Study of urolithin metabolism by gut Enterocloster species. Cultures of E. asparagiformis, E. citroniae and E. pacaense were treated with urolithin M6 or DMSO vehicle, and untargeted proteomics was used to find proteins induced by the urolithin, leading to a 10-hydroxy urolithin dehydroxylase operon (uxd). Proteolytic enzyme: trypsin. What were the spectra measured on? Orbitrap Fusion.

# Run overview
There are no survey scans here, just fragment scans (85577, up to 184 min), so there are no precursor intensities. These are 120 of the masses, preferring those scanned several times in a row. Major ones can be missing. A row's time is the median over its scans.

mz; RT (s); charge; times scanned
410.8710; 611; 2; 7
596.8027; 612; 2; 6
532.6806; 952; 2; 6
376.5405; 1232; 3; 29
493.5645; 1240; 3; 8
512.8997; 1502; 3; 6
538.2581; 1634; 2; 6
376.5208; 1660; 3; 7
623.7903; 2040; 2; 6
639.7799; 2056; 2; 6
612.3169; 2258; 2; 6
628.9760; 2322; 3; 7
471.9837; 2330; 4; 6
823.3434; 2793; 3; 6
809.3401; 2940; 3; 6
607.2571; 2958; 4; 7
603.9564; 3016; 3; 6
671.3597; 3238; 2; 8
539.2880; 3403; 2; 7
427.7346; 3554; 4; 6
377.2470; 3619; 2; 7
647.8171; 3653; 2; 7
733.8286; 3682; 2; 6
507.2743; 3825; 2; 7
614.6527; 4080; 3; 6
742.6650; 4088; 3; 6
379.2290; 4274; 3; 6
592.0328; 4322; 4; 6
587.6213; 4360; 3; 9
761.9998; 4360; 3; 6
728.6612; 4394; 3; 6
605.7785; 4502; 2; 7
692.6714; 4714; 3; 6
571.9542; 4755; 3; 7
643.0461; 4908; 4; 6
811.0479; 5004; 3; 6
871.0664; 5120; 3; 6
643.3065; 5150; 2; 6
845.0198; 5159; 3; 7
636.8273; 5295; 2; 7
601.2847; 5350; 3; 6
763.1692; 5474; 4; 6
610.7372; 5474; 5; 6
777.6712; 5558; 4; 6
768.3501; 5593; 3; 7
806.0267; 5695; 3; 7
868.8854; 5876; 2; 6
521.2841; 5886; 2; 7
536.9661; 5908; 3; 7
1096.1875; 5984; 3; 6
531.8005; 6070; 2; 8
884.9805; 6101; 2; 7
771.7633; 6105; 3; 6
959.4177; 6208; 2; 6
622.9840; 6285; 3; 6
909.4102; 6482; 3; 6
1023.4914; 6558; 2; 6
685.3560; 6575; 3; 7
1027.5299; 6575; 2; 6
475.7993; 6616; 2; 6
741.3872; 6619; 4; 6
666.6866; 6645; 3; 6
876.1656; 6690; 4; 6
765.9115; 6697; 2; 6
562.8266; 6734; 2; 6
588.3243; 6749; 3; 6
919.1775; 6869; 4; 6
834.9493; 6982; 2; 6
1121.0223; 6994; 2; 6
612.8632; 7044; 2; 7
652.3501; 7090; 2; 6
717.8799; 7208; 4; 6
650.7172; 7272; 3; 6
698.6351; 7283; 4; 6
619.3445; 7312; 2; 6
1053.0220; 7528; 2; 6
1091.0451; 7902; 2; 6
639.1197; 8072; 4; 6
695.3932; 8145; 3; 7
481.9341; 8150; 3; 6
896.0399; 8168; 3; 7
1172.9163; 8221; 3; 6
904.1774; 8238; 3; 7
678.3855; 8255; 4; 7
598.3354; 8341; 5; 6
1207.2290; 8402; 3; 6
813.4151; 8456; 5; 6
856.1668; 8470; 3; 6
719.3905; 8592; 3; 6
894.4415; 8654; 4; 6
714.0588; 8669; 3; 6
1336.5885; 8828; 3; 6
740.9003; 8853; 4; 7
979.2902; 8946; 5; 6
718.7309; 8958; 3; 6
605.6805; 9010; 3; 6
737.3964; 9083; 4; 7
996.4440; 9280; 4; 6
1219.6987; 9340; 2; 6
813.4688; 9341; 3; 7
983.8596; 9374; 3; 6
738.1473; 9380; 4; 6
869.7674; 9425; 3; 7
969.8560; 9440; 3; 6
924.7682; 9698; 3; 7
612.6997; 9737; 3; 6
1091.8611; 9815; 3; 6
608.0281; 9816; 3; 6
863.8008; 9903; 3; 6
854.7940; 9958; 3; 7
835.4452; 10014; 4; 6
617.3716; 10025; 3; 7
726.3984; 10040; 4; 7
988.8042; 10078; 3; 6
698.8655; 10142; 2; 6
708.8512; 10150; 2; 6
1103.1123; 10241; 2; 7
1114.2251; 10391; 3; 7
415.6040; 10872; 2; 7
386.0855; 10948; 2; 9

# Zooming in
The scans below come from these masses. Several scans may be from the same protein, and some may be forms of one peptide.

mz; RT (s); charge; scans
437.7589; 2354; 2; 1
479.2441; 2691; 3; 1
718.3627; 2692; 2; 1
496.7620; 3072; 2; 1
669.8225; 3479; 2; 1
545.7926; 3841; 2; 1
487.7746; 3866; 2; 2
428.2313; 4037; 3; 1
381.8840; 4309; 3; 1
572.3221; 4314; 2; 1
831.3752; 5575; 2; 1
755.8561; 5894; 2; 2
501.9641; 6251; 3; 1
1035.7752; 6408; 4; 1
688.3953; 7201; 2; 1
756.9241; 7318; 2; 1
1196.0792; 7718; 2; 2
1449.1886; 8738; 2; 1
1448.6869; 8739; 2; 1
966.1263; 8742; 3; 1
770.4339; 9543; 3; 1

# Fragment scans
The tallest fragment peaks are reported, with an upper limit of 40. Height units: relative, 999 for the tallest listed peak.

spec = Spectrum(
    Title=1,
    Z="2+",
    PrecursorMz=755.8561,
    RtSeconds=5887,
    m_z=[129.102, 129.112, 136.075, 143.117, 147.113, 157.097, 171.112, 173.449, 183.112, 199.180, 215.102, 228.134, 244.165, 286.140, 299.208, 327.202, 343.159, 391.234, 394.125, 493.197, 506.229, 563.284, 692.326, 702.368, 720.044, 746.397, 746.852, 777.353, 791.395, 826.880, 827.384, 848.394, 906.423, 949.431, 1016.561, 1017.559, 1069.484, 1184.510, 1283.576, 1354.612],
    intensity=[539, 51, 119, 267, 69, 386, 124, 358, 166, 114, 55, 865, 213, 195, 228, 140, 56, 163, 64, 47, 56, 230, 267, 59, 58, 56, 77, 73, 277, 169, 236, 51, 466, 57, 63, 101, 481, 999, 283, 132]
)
Fragment ions:
y10+: 1184.510
b3+: 228.134
a2+: 129.102
y9+: 1069.484
y8+: 906.423
b2+: 157.097
y11+: 1283.576
y7+: 791.395
y6+: 692.326
int(VA-CO): 143.117
y5+: 563.284
a4+: 299.208
y2+: 244.165
int(AVD): 286.140
y3+: 391.234
b4+: 327.202
y12+: 1354.612
int(VA): 171.112
immonium Y: 136.075
prec-H2O++: 746.852
y1+: 147.113
int(DYD): 394.125
int(VD): 215.102
Best candidate: GVAVDYDVEGDFPK
Certainty: 0.99

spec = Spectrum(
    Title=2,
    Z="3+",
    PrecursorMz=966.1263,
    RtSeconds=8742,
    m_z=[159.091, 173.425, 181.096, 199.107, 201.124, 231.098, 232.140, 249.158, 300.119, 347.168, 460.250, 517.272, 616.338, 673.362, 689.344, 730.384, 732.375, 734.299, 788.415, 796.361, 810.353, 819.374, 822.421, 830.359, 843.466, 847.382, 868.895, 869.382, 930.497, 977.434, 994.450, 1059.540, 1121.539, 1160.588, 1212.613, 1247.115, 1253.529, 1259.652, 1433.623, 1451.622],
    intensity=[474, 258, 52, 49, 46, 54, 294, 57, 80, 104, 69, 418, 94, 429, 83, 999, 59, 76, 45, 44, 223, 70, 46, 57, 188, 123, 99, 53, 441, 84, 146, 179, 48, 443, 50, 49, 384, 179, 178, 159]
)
Fragment ions:
y8+: 730.384
immonium W: 159.091
y12+: 1160.588
y10+: 930.497
y7+: 673.362
y5+: 517.272
b11+: 1253.529
y2+: 232.140
y9+: 843.466
y11+: 1059.540
y13+: 1259.652
b13-H2O+: 1433.623
b13+: 1451.622
b8+: 994.450
b7+: 847.382
y3+: 347.168
y6+: 616.338
b6+: 734.299
y4+: 460.250
b7-NH3+: 830.359
int(TE): 231.098
b2-H2O+: 181.096
b2+: 199.107
y16++: 822.421
int(VT): 201.124
Best candidate: TPEYNELFSGDPTWVTESIGGVGIDGR
Certainty: 0.99

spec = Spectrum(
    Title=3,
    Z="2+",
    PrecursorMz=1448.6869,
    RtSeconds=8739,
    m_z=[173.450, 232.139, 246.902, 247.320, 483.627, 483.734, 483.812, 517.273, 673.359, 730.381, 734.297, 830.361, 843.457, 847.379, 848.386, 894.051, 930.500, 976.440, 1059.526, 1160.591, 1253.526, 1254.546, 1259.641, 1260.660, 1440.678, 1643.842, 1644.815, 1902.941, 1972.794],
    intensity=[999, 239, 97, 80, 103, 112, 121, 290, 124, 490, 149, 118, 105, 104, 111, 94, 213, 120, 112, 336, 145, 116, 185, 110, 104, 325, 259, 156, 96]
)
The same neutral mass as scan 2, at another charge and at about the same time. The peaks in common include that scan's y5+, y7+, y8+, y9+, y10+, y11+, y12+ and y13+.
Fragment ions:
y8+: 730.381
y12+: 1160.591
y16+: 1643.842
y5+: 517.273
y2+: 232.139
y10+: 930.500
y13+: 1259.641
y19+: 1902.941
b6+: 734.297
b11+: 1253.526
y7+: 673.359
b8-H2O+: 976.440
b7-NH3+: 830.361
y11+: 1059.526
b7+ 13C: 848.386
y9+: 843.457
b7+: 847.379
Best candidate: TPEYNELFSGDPTWVTESIGGVGIDGR
Certainty: 0.99

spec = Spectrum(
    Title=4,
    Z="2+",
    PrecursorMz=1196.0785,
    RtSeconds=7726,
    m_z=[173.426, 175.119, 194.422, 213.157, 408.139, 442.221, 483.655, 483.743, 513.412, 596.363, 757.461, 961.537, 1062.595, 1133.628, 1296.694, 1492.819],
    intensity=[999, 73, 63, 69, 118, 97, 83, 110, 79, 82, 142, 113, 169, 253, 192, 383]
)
Fragment ions:
y14+: 1492.819
y11+: 1133.628
y12+: 1296.694
y10+: 1062.595
y7+: 757.461
int(YED): 408.139
y9+: 961.537
y1+: 175.119
Best candidate: AFYEDSDAPVYATGFSPSVVLR
Certainty: 0.90

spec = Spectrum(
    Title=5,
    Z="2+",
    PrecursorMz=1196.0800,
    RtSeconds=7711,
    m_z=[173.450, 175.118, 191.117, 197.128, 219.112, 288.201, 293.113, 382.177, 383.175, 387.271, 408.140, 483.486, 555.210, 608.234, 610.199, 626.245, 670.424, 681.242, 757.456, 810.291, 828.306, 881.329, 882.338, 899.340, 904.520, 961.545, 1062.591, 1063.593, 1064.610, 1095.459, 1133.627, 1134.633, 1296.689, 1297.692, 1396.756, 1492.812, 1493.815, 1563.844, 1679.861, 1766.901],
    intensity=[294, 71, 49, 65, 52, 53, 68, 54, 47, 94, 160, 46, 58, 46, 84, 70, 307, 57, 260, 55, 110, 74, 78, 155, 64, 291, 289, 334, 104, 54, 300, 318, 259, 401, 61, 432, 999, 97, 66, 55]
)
Same precursor as scan 4 and at about the same time. Recurring here: scan 4's y1+, y7+, y9+, y10+, y11+, y12+ and y14+.
Fragment ions:
y14+: 1492.812
y12+ 13C: 1297.692
y10+ 13C: 1063.593
y11+ 13C: 1134.633
y6+: 670.424
y11+: 1133.627
y9+: 961.545
y10+: 1062.591
y7+: 757.456
y12+: 1296.689
int(YED): 408.140
b8+: 899.340
b7+: 828.306
y15+: 1563.844
y3+: 387.271
b8-H2O+ 13C: 882.338
b8-H2O+: 881.329
y1+: 175.118
b5+: 626.245
int(YE): 293.113
int(PV): 197.128
y8+: 904.520
int(FYED): 555.210
b7-H2O+: 810.291
b3+: 382.177
b10+: 1095.459
y2+: 288.201
b2+: 219.112
a2+: 191.117
b5-H2O+: 608.234
Best candidate: AFYEDSDAPVYATGFSPSVVLR
Certainty: 0.99

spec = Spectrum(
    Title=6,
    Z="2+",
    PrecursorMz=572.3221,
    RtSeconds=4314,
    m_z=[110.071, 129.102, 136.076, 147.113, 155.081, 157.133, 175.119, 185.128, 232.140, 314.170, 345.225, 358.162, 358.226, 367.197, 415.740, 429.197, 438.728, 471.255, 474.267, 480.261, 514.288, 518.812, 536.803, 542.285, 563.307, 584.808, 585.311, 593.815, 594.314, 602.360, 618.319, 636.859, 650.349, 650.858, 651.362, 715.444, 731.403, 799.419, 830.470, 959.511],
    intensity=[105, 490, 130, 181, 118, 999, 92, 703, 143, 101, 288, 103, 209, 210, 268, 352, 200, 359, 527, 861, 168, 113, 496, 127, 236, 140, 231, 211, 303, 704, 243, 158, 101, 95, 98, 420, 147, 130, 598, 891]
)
Fragment ions:
a2+: 157.133
y8+: 959.511
y8++: 480.261
y5+: 602.360
b2+: 185.128
y7+: 830.470
y4+: 474.267
y9++: 536.803
y6+: 715.444
y8-H2O++: 471.255
b4+: 429.197
y3+: 345.225
y7++: 415.740
y6++: 358.226
a5+: 514.288
y2+: 232.140
b7+: 799.419
b5+: 542.285
int(LED): 358.162
b3+: 314.170
y1+: 175.119
Best candidate: ALEDLKELGR
Certainty: 0.99

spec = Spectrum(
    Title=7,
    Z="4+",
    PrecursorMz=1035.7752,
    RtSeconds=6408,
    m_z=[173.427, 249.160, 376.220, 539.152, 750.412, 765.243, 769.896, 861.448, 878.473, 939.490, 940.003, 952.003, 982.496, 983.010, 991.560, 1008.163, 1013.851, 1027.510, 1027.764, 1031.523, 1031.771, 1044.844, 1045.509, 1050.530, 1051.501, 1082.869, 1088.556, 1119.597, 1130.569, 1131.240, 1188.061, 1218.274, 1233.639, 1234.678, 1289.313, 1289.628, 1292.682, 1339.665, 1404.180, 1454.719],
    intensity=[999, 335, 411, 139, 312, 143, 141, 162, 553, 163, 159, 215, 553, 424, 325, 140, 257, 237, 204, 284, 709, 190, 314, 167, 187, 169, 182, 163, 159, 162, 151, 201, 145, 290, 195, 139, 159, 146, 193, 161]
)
Fragment ions: none made
Best candidate: no confident match

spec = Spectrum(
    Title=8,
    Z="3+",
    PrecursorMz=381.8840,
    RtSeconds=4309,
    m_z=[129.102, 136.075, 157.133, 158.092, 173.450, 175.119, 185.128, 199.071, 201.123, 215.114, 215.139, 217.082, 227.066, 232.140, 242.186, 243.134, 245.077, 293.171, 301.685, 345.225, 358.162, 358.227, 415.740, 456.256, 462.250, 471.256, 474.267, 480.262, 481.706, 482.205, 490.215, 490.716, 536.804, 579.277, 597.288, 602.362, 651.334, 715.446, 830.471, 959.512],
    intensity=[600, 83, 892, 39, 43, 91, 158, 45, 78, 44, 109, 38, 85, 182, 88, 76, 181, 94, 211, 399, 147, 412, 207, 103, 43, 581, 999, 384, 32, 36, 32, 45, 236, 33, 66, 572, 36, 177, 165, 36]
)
The same neutral mass as scan 6, in a different charge state and at about the same time. Shared peaks include that scan's y5+, y6+, y6++, y7+, y7++, y8+, y8++ and y9++.
Fragment ions:
y4+: 474.267
a2+: 157.133
y8-H2O++: 471.256
y5+: 602.362
y6++: 358.227
y3+: 345.225
y8++: 480.262
y9++: 536.804
y5++: 301.685
y7++: 415.740
y2+: 232.140
int(ED): 245.077
y6+: 715.446
y7+: 830.471
b2+: 185.128
int(LED): 358.162
int(LE-CO): 215.139
y4-H2O+: 456.256
y5-NH3++: 293.171
y1+: 175.119
int(LK): 242.186
int(ED-H2O): 227.066
int(LE): 243.134
y2-NH3+: 215.114
y1-NH3+: 158.092
int(ED-CO): 217.082
y8+: 959.512
Best candidate: ALEDLKELGR
Certainty: 0.99

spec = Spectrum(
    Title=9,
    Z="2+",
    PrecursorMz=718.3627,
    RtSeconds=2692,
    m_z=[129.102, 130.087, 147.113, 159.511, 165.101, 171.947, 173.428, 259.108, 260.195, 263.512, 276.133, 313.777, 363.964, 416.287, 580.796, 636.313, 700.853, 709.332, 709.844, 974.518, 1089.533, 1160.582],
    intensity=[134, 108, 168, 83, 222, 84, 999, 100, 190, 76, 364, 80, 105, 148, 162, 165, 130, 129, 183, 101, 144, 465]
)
Fragment ions:
y11+: 1160.582
b2+: 276.133
y2+: 260.195
prec-NH3++: 709.844
y1+: 147.113
y12-NH3++: 636.313
y11++: 580.796
y4+: 416.287
y10+: 1089.533
y1-H2O+: 129.102
y1-NH3+: 130.087
y9+: 974.518
b2-NH3+: 259.108
Best candidate: FQADSNKNDGVLK
Certainty: 0.99

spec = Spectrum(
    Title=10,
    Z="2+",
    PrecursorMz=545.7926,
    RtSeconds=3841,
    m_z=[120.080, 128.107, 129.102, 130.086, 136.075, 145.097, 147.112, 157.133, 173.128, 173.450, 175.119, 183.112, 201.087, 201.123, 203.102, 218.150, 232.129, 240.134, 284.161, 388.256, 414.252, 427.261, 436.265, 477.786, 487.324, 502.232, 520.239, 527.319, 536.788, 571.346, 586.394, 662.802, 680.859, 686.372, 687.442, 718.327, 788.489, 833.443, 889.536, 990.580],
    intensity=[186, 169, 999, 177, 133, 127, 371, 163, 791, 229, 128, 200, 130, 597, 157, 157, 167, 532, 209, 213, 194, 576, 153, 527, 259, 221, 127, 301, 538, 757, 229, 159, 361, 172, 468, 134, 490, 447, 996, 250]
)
Fragment ions:
y1-H2O+: 129.102
y5+: 571.346
prec-H2O++: 536.788
b2-H2O+: 240.134
y7+: 833.443
y1+: 147.112
b4-H2O+: 502.232
immonium F: 120.080
y1-NH3+: 130.086
y6+: 686.372
b4+: 520.239
Best candidate: EKFDPDVIK
Certainty: 0.99
Probably co-isolated: VTTTTVVGIAK/2 at m/z 545.33, with b2+ 201.123, y2+ 218.150, y4+ 388.256, y5+ 487.324, y6+ 586.394, y7+ 687.442, y8+ 788.489, y9+ 889.536, y10+ 990.580

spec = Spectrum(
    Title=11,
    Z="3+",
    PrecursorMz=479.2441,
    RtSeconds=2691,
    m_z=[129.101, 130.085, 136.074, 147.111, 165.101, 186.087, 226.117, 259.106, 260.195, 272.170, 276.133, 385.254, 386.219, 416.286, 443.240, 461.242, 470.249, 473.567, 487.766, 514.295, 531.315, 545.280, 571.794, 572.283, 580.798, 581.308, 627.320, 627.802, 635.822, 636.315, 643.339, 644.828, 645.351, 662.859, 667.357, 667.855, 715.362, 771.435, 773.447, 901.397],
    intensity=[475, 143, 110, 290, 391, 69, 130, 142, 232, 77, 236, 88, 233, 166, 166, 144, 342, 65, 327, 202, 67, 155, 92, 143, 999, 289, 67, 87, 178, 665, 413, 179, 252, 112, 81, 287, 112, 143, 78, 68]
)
Same neutral mass as scan 9, at another charge and at about the same time. Shared peaks include scan 9's b2+, y1+, y2+, y4+ and y11++.
Fragment ions:
y11++: 580.798
b12-H2O++: 636.315
y1-H2O+: 129.101
y9++: 487.766
y1+: 147.111
y6+: 645.351
b2+: 276.133
y2+: 260.195
y5-NH3+: 514.295
y12++: 644.828
y12-H2O++: 635.822
y4+: 416.286
y10++: 545.280
y1-NH3+: 130.085
y11-NH3++: 572.283
b2-NH3+: 259.106
y11-H2O++: 571.794
y7+: 773.447
y5+: 531.315
prec-NH3+++: 473.567
Best candidate: FQADSNKNDGVLK
Certainty: 0.99

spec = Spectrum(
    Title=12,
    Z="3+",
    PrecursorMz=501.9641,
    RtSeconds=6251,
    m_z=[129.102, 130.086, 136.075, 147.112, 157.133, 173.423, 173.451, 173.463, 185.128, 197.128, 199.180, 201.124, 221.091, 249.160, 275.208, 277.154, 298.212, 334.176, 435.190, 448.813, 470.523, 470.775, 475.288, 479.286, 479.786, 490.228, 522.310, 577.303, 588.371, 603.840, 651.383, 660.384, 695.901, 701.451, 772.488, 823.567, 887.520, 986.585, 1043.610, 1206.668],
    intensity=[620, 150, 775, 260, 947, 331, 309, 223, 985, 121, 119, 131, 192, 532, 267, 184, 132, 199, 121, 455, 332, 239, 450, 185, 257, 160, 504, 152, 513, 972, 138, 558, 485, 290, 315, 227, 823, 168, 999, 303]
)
Fragment ions:
y10+: 1043.610
b2+: 185.128
y11++: 603.840
a2+: 157.133
y8+: 887.520
immonium Y: 136.075
y1-H2O+: 129.102
y12++: 660.384
int(LY-CO): 249.160
y5+: 588.371
y10++: 522.310
y13++: 695.901
y4+: 475.288
y7+: 772.488
y11+: 1206.668
y6+: 701.451
y2+: 275.208
y1+: 147.112
int(LYG): 334.176
int(YG): 221.091
int(LY): 277.154
y9+: 986.585
y1-NH3+: 130.086
y12-H2O++: 651.383
b3+: 298.212
int(YGVD): 435.190
Best candidate: IALYGVDALIAEKK
Certainty: 0.99

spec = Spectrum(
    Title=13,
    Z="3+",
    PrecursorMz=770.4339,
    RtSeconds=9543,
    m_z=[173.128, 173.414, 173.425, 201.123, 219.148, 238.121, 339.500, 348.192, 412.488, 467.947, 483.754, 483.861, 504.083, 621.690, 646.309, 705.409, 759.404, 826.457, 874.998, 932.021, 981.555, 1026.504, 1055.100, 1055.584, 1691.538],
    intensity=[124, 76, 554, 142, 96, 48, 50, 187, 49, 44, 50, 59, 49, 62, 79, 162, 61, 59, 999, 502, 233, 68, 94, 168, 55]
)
Fragment ions:
y15++: 874.998
y16++: 932.021
y17++: 981.555
b3+: 348.192
y12++: 705.409
b2+: 201.123
a2+: 173.128
Best candidate: SLFVNPIEPELVREVIEAVR
Certainty: 0.90

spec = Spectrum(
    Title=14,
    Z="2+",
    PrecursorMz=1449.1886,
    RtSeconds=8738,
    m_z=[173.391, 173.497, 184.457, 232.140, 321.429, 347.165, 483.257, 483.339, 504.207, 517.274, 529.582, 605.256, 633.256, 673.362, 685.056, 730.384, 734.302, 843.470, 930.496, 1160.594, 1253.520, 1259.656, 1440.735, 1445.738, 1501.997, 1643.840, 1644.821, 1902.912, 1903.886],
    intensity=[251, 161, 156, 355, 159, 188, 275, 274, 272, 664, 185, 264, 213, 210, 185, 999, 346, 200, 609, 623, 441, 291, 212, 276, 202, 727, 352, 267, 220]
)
Fragment ions:
y8+: 730.384
y16+: 1643.840
y5+: 517.274
y12+: 1160.594
y10+: 930.496
b11+: 1253.520
y2+: 232.140
b6+: 734.302
y13+: 1259.656
y14+: 1445.738
int(PEYN): 504.207
y19+: 1902.912
b5+: 605.256
y7+: 673.362
y9+: 843.470
y3+: 347.165
Best candidate: TPEYNELFSGDPTWVTESIGGVGIDGR picked at isotope +1
Certainty: 0.99

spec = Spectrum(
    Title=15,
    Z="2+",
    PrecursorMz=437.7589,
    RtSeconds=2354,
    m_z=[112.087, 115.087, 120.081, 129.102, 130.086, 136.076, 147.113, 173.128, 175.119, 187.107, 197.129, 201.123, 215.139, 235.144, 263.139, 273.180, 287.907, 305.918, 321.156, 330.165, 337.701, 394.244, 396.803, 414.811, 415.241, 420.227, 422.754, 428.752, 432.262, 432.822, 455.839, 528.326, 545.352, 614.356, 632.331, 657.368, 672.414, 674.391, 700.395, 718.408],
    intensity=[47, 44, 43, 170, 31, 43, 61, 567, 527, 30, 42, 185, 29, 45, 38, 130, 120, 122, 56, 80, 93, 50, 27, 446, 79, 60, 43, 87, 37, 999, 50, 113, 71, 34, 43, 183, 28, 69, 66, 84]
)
Fragment ions:
a2+: 173.128
y1+: 175.119
b2+: 201.123
y5-NH3+: 657.368
y4++: 273.180
y4-NH3+: 528.326
y5++: 337.701
prec-H2O++: 428.752
b3+: 330.165
y3-NH3+: 415.241
y4+: 545.352
y5+: 674.391
b6+: 700.395
y6++: 394.244
immonium R-NH3: 112.087
int(LT-H2O): 197.129
y3+: 432.262
int(LT): 215.139
Best candidate: SLELTRR
Certainty: 0.80
Alternative assignments: another sequence or form [0.20]

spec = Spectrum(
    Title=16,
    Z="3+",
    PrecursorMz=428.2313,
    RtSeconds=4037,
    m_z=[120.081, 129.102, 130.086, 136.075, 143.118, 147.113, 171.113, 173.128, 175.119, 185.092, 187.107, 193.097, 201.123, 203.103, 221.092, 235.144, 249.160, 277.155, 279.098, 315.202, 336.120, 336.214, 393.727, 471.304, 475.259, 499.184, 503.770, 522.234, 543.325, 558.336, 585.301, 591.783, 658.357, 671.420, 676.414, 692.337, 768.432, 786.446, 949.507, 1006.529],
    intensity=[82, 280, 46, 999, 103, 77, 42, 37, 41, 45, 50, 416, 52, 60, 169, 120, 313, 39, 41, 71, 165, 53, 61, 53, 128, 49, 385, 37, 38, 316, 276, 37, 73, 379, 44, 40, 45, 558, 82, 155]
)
Fragment ions:
immonium Y: 136.075
y7+: 786.446
int(YG-CO): 193.097
y9++: 503.770
y6+: 671.420
y5+: 558.336
a2+: 249.160
y1-H2O+: 129.102
y10++: 585.301
int(YG): 221.092
int(GYD): 336.120
y9+: 1006.529
y8++: 475.259
y8+: 949.507
y1+: 147.113
y3+: 315.202
y7++: 393.727
y4+: 471.304
y6++: 336.214
y2-NH3+: 201.123
int(YGYD): 499.184
y1-NH3+: 130.086
y7-H2O+: 768.432
int(YD): 279.098
b2+: 277.155
Best candidate: IYGYDLSRPAK
Certainty: 0.99

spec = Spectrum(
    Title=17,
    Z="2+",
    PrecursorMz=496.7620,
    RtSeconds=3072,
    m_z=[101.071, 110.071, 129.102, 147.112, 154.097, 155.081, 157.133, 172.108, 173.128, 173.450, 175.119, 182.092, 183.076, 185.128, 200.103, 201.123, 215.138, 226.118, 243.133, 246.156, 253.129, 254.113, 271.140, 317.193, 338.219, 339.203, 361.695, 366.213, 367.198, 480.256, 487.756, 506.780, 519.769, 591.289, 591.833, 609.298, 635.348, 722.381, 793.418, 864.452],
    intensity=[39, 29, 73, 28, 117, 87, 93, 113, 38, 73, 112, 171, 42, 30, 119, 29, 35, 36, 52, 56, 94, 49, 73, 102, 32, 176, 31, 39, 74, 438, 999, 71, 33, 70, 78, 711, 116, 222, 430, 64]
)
Fragment ions:
prec-H2O++: 487.756
y5+: 609.298
y4+: 480.256
y7+: 793.418
y6+: 722.381
b2-H2O+: 182.092
b2+: 200.103
a2+: 172.108
y1+: 175.119
y3+: 317.193
b3-H2O+: 253.129
int(AI-CO): 157.133
b4-NH3+: 367.198
b3+: 271.140
y5-H2O+: 591.289
y8+: 864.452
y2+: 246.156
int(IE): 243.133
b3-NH3+: 254.113
b2-NH3+: 183.076
b4-H2O+: 366.213
a1+: 101.071
int(IE-CO): 215.138
y6++: 361.695
int(AI): 185.128
Best candidate: QAAIEYAAR
Certainty: 0.99

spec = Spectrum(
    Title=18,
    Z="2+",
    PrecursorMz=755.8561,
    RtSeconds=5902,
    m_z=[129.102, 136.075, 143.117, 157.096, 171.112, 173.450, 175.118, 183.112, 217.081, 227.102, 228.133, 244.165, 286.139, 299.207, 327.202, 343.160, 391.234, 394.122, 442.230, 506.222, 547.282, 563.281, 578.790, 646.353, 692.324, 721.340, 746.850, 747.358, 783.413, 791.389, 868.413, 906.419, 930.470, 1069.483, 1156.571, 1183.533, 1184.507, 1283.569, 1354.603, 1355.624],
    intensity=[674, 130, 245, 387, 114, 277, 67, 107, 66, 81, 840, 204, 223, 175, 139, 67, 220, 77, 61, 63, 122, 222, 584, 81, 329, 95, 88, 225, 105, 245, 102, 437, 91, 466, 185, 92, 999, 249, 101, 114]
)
Same precursor as scan 1 and at about the same time. The peaks in common include that scan's y5+, y6+, y7+, y8+, y9+, y10+, y11+ and y12+.
Fragment ions:
y10+: 1184.507
b3+: 228.133
a2+: 129.102
y9+: 1069.483
y8+: 906.419
b2+: 157.096
y6+: 692.324
y11+: 1283.569
int(VA-CO): 143.117
y7+: 791.389
int(AVD): 286.139
y5+: 563.281
y3+: 391.234
y2+: 244.165
a4+: 299.207
b4+: 327.202
immonium Y: 136.075
int(VA): 171.112
y12+: 1354.603
prec-H2O++: 746.850
int(DYD): 394.122
b5+: 442.230
Best candidate: GVAVDYDVEGDFPK
Certainty: 0.99

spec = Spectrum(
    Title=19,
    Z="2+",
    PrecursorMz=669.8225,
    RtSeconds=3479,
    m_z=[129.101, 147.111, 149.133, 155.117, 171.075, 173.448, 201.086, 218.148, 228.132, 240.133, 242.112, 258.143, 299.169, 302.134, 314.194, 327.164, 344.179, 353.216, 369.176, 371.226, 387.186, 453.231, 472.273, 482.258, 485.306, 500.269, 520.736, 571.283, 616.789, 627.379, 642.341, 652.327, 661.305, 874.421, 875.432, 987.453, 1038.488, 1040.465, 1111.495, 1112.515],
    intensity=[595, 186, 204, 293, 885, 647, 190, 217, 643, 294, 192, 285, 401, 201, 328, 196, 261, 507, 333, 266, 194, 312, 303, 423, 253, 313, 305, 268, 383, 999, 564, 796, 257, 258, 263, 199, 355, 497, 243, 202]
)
Fragment ions:
b2+: 228.132
y1-H2O+: 129.101
y10+: 1040.465
b3+: 299.169
y10++: 520.736
prec-NH3++: 661.305
y11+: 1111.495
y1+: 147.111
Best candidate: VQAPASDSAFAM[+15.9949]K
Certainty: 0.45
Alternative assignments: another sequence or form [0.55]

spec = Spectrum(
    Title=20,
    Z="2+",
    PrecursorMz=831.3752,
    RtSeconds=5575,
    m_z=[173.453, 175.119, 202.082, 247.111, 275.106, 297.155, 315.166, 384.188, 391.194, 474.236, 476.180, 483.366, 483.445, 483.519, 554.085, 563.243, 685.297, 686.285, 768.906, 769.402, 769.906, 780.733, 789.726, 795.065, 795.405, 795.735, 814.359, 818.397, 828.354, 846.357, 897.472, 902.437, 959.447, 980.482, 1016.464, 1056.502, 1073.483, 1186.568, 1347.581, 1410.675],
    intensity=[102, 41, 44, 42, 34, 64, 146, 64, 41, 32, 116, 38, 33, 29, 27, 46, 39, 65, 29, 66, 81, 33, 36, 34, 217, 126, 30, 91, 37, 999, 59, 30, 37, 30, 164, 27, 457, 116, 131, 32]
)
Fragment ions:
y8+: 846.357
y11+: 1073.483
y10+: 1016.464
b3+: 315.166
y13+: 1347.581
y12+: 1186.568
b4+: 476.180
b7-NH3+: 686.285
b3-H2O+: 297.155
y5+: 563.243
b2+: 202.082
int(LC[+58.0055]-CO): 247.111
y1+: 175.119
y3+: 391.194
b7-H2O+: 685.297
y9+: 959.447
y8-H2O+: 828.354
int(LC[+58.0055]): 275.106
Best candidate: NSLC[+58.0055]IGGIPGEGDESR
Certainty: 0.90

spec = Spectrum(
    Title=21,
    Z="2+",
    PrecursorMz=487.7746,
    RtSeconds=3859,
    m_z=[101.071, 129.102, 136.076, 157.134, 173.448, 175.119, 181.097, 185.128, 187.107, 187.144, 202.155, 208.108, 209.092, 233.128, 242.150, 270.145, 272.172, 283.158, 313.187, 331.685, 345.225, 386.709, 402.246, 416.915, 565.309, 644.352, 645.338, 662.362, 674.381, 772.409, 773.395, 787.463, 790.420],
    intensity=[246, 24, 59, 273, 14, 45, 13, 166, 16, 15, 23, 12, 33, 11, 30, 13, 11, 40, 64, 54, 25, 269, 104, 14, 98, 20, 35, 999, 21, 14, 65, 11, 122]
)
Fragment ions:
y6+: 662.362
a2+: 157.134
immonium Q: 101.071
b2+: 185.128
y7+: 790.420
y4+: 402.246
y5+: 565.309
y7-NH3+: 773.395
b3+: 313.187
immonium Y: 136.076
y6++: 331.685
y1+: 175.119
y5++: 283.158
y6-NH3+: 645.338
int(LQ): 242.150
y3+: 345.225
Best candidate: ALQPYGGIR
Certainty: 0.99

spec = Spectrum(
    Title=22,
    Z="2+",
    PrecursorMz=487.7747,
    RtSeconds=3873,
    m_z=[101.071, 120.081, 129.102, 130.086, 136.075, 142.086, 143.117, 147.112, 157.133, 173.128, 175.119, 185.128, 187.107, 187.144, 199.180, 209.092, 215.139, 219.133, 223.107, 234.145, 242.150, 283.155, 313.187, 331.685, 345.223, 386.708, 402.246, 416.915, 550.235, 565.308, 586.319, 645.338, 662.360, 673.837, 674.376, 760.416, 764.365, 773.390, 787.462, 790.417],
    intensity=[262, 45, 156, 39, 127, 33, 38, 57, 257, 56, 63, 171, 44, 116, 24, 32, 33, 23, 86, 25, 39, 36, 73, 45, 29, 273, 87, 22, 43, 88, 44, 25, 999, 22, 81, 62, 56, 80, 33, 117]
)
Same precursor as scan 21 and at about the same time. Shared peaks include that scan's y1+, y3+, y4+, y5+, y5++, y6+, y6++ and y7+.
Fragment ions:
y6+: 662.360
immonium Q: 101.071
a2+: 157.133
b2+: 185.128
immonium Y: 136.075
y7+: 790.417
y5+: 565.308
y4+: 402.246
y7-NH3+: 773.390
b3+: 313.187
y1+: 175.119
y6++: 331.685
int(LQ): 242.150
y5++: 283.155
y3+: 345.223
y6-NH3+: 645.338
Best candidate: ALQPYGGIR
Certainty: 0.99

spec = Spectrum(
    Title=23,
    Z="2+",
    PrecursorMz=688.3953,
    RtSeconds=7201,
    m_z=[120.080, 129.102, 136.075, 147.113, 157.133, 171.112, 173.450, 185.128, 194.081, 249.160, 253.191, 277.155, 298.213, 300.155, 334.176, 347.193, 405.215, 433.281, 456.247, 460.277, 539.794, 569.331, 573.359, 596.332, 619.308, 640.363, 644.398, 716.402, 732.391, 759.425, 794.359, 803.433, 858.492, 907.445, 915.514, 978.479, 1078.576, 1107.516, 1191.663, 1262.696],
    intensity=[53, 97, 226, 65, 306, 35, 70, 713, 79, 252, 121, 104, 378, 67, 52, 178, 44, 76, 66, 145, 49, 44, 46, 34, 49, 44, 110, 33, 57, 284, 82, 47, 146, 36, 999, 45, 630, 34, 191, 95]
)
Compared with scan 12, the neutral mass is about 128.09 Da lighter. The peaks in common include scan 12's b2+, b3+ and y1+. Shifted by that mass: that scan's y4+ to 347.193 (y3+ here), y5+ to 460.277 (y4+ here), y6+ to 573.359 (y5+ here), y7+ to 644.398 (y6+ here), y8+ to 759.425 (y7+ here).
Fragment ions:
y9+: 915.514
b2+: 185.128
y10+: 1078.576
b3+: 298.213
a2+: 157.133
y7+: 759.425
int(LY-CO): 249.160
immonium Y: 136.075
y11+: 1191.663
y3+: 347.193
y8+: 858.492
y4+: 460.277
y6+: 644.398
int(LY): 277.155
y1-H2O+: 129.102
y12+: 1262.696
int(DAL): 300.155
y1+: 147.113
b7+: 732.391
int(LYG): 334.176
y10++: 539.794
b8+: 803.433
y5+: 573.359
int(ALYG): 405.215
y11++: 596.332
Best candidate: IALYGVDALIAEK
Certainty: 0.99

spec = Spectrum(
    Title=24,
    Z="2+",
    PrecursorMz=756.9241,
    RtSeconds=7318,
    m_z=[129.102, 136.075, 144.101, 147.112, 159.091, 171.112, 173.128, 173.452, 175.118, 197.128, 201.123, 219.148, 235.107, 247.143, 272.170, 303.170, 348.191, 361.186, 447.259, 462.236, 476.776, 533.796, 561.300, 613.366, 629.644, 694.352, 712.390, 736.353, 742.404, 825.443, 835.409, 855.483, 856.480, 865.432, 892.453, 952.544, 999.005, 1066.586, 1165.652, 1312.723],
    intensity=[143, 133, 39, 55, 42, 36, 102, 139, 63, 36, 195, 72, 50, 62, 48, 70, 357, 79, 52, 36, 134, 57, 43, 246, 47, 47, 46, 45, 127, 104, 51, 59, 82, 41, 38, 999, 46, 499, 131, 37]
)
Relative to scan 13, this peptide measures about 796.45 Da lighter. The peaks in common include that scan's b2+ and b3+. Shifted by that mass, divided by the ion's charge: scan 13's y15++ to 476.776 (y8++ here), y16++ to 533.796 (y9++ here).
Fragment ions:
y8+: 952.544
y9+: 1066.586
b3+: 348.191
y5+: 613.366
b2+: 201.123
y8++: 476.776
y10+: 1165.652
y6+: 742.404
a2+: 173.128
int(FVN): 361.186
int(FV-CO): 219.148
y1+: 175.118
int(FV): 247.143
y7+: 855.483
y9++: 533.796
b4+: 447.259
b5+: 561.300
y11+: 1312.723
Best candidate: SLFVNPIEPELVR
Certainty: 0.99

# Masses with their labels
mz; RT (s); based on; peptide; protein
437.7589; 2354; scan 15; SLELTRR (uncertain); Uroporphyrinogen decarboxylase (A0ABV2FZB4), if the peptide is right
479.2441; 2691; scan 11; FQADSNKNDGVLK; Cof-like hydrolase (C0CY86)
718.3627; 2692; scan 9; FQADSNKNDGVLK; Cof-like hydrolase (C0CY86)
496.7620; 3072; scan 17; QAAIEYAAR; Uroporphyrinogen decarboxylase (A0ABV2FZB4)
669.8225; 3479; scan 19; VQAPASDSAFAM[+15.9949]K (only a guess); Uroporphyrinogen decarboxylase (A0ABV2FZB4), if the peptide is right
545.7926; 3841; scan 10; EKFDPDVIK; Uroporphyrinogen decarboxylase (A0ABV2FZB4)
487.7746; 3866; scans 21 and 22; ALQPYGGIR; pflB
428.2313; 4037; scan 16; IYGYDLSRPAK; pflB
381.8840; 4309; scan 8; ALEDLKELGR; pflB
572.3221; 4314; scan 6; ALEDLKELGR; pflB
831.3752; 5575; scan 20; NSLC[+58.0055]IGGIPGEGDESR; Uroporphyrinogen decarboxylase (A0ABV2FZB4)
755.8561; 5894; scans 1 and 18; GVAVDYDVEGDFPK; pflB
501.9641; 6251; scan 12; IALYGVDALIAEKK; pflB
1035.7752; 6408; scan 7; unknown; -
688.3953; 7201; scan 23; IALYGVDALIAEK; pflB
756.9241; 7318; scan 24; SLFVNPIEPELVR; Cof-like hydrolase (C0CY86)
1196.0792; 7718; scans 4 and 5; AFYEDSDAPVYATGFSPSVVLR; Uroporphyrinogen decarboxylase (A0ABV2FZB4)
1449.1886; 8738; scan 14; TPEYNELFSGDPTWVTESIGGVGIDGR picked at isotope +1; pflB
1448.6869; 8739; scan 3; TPEYNELFSGDPTWVTESIGGVGIDGR; pflB
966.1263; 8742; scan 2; TPEYNELFSGDPTWVTESIGGVGIDGR; pflB
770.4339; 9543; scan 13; SLFVNPIEPELVREVIEAVR; Cof-like hydrolase (C0CY86)

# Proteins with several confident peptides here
- Scans 1, 2, 3, 6, 8, 12, 14, 16, 18, 21, 22 and 23: 7 peptides of Formate acetyltransferase (pflB, C0CSX4, [Clostridium] asparagiforme). These scans cover residues 119-127, 195-208, 235-255, 326-352 and 557-570 of its 719 residues.
- Scans 4, 5, 10, 17 and 20: 4 peptides of Uroporphyrinogen decarboxylase (ABID13_003018, A0ABV2FZB4, Enterocloster citroniae). These scans cover residues 55-63, 110-147 and 328-336 of its 336 residues. Scans 15 and 19 may belong here too.
- Scans 9, 11, 13 and 24: 3 peptides of Cof-like hydrolase (CLOSTASPAR_01962, C0CY86, [Clostridium] asparagiforme). These scans cover residues 81-100 and 247-259 of its 265 residues.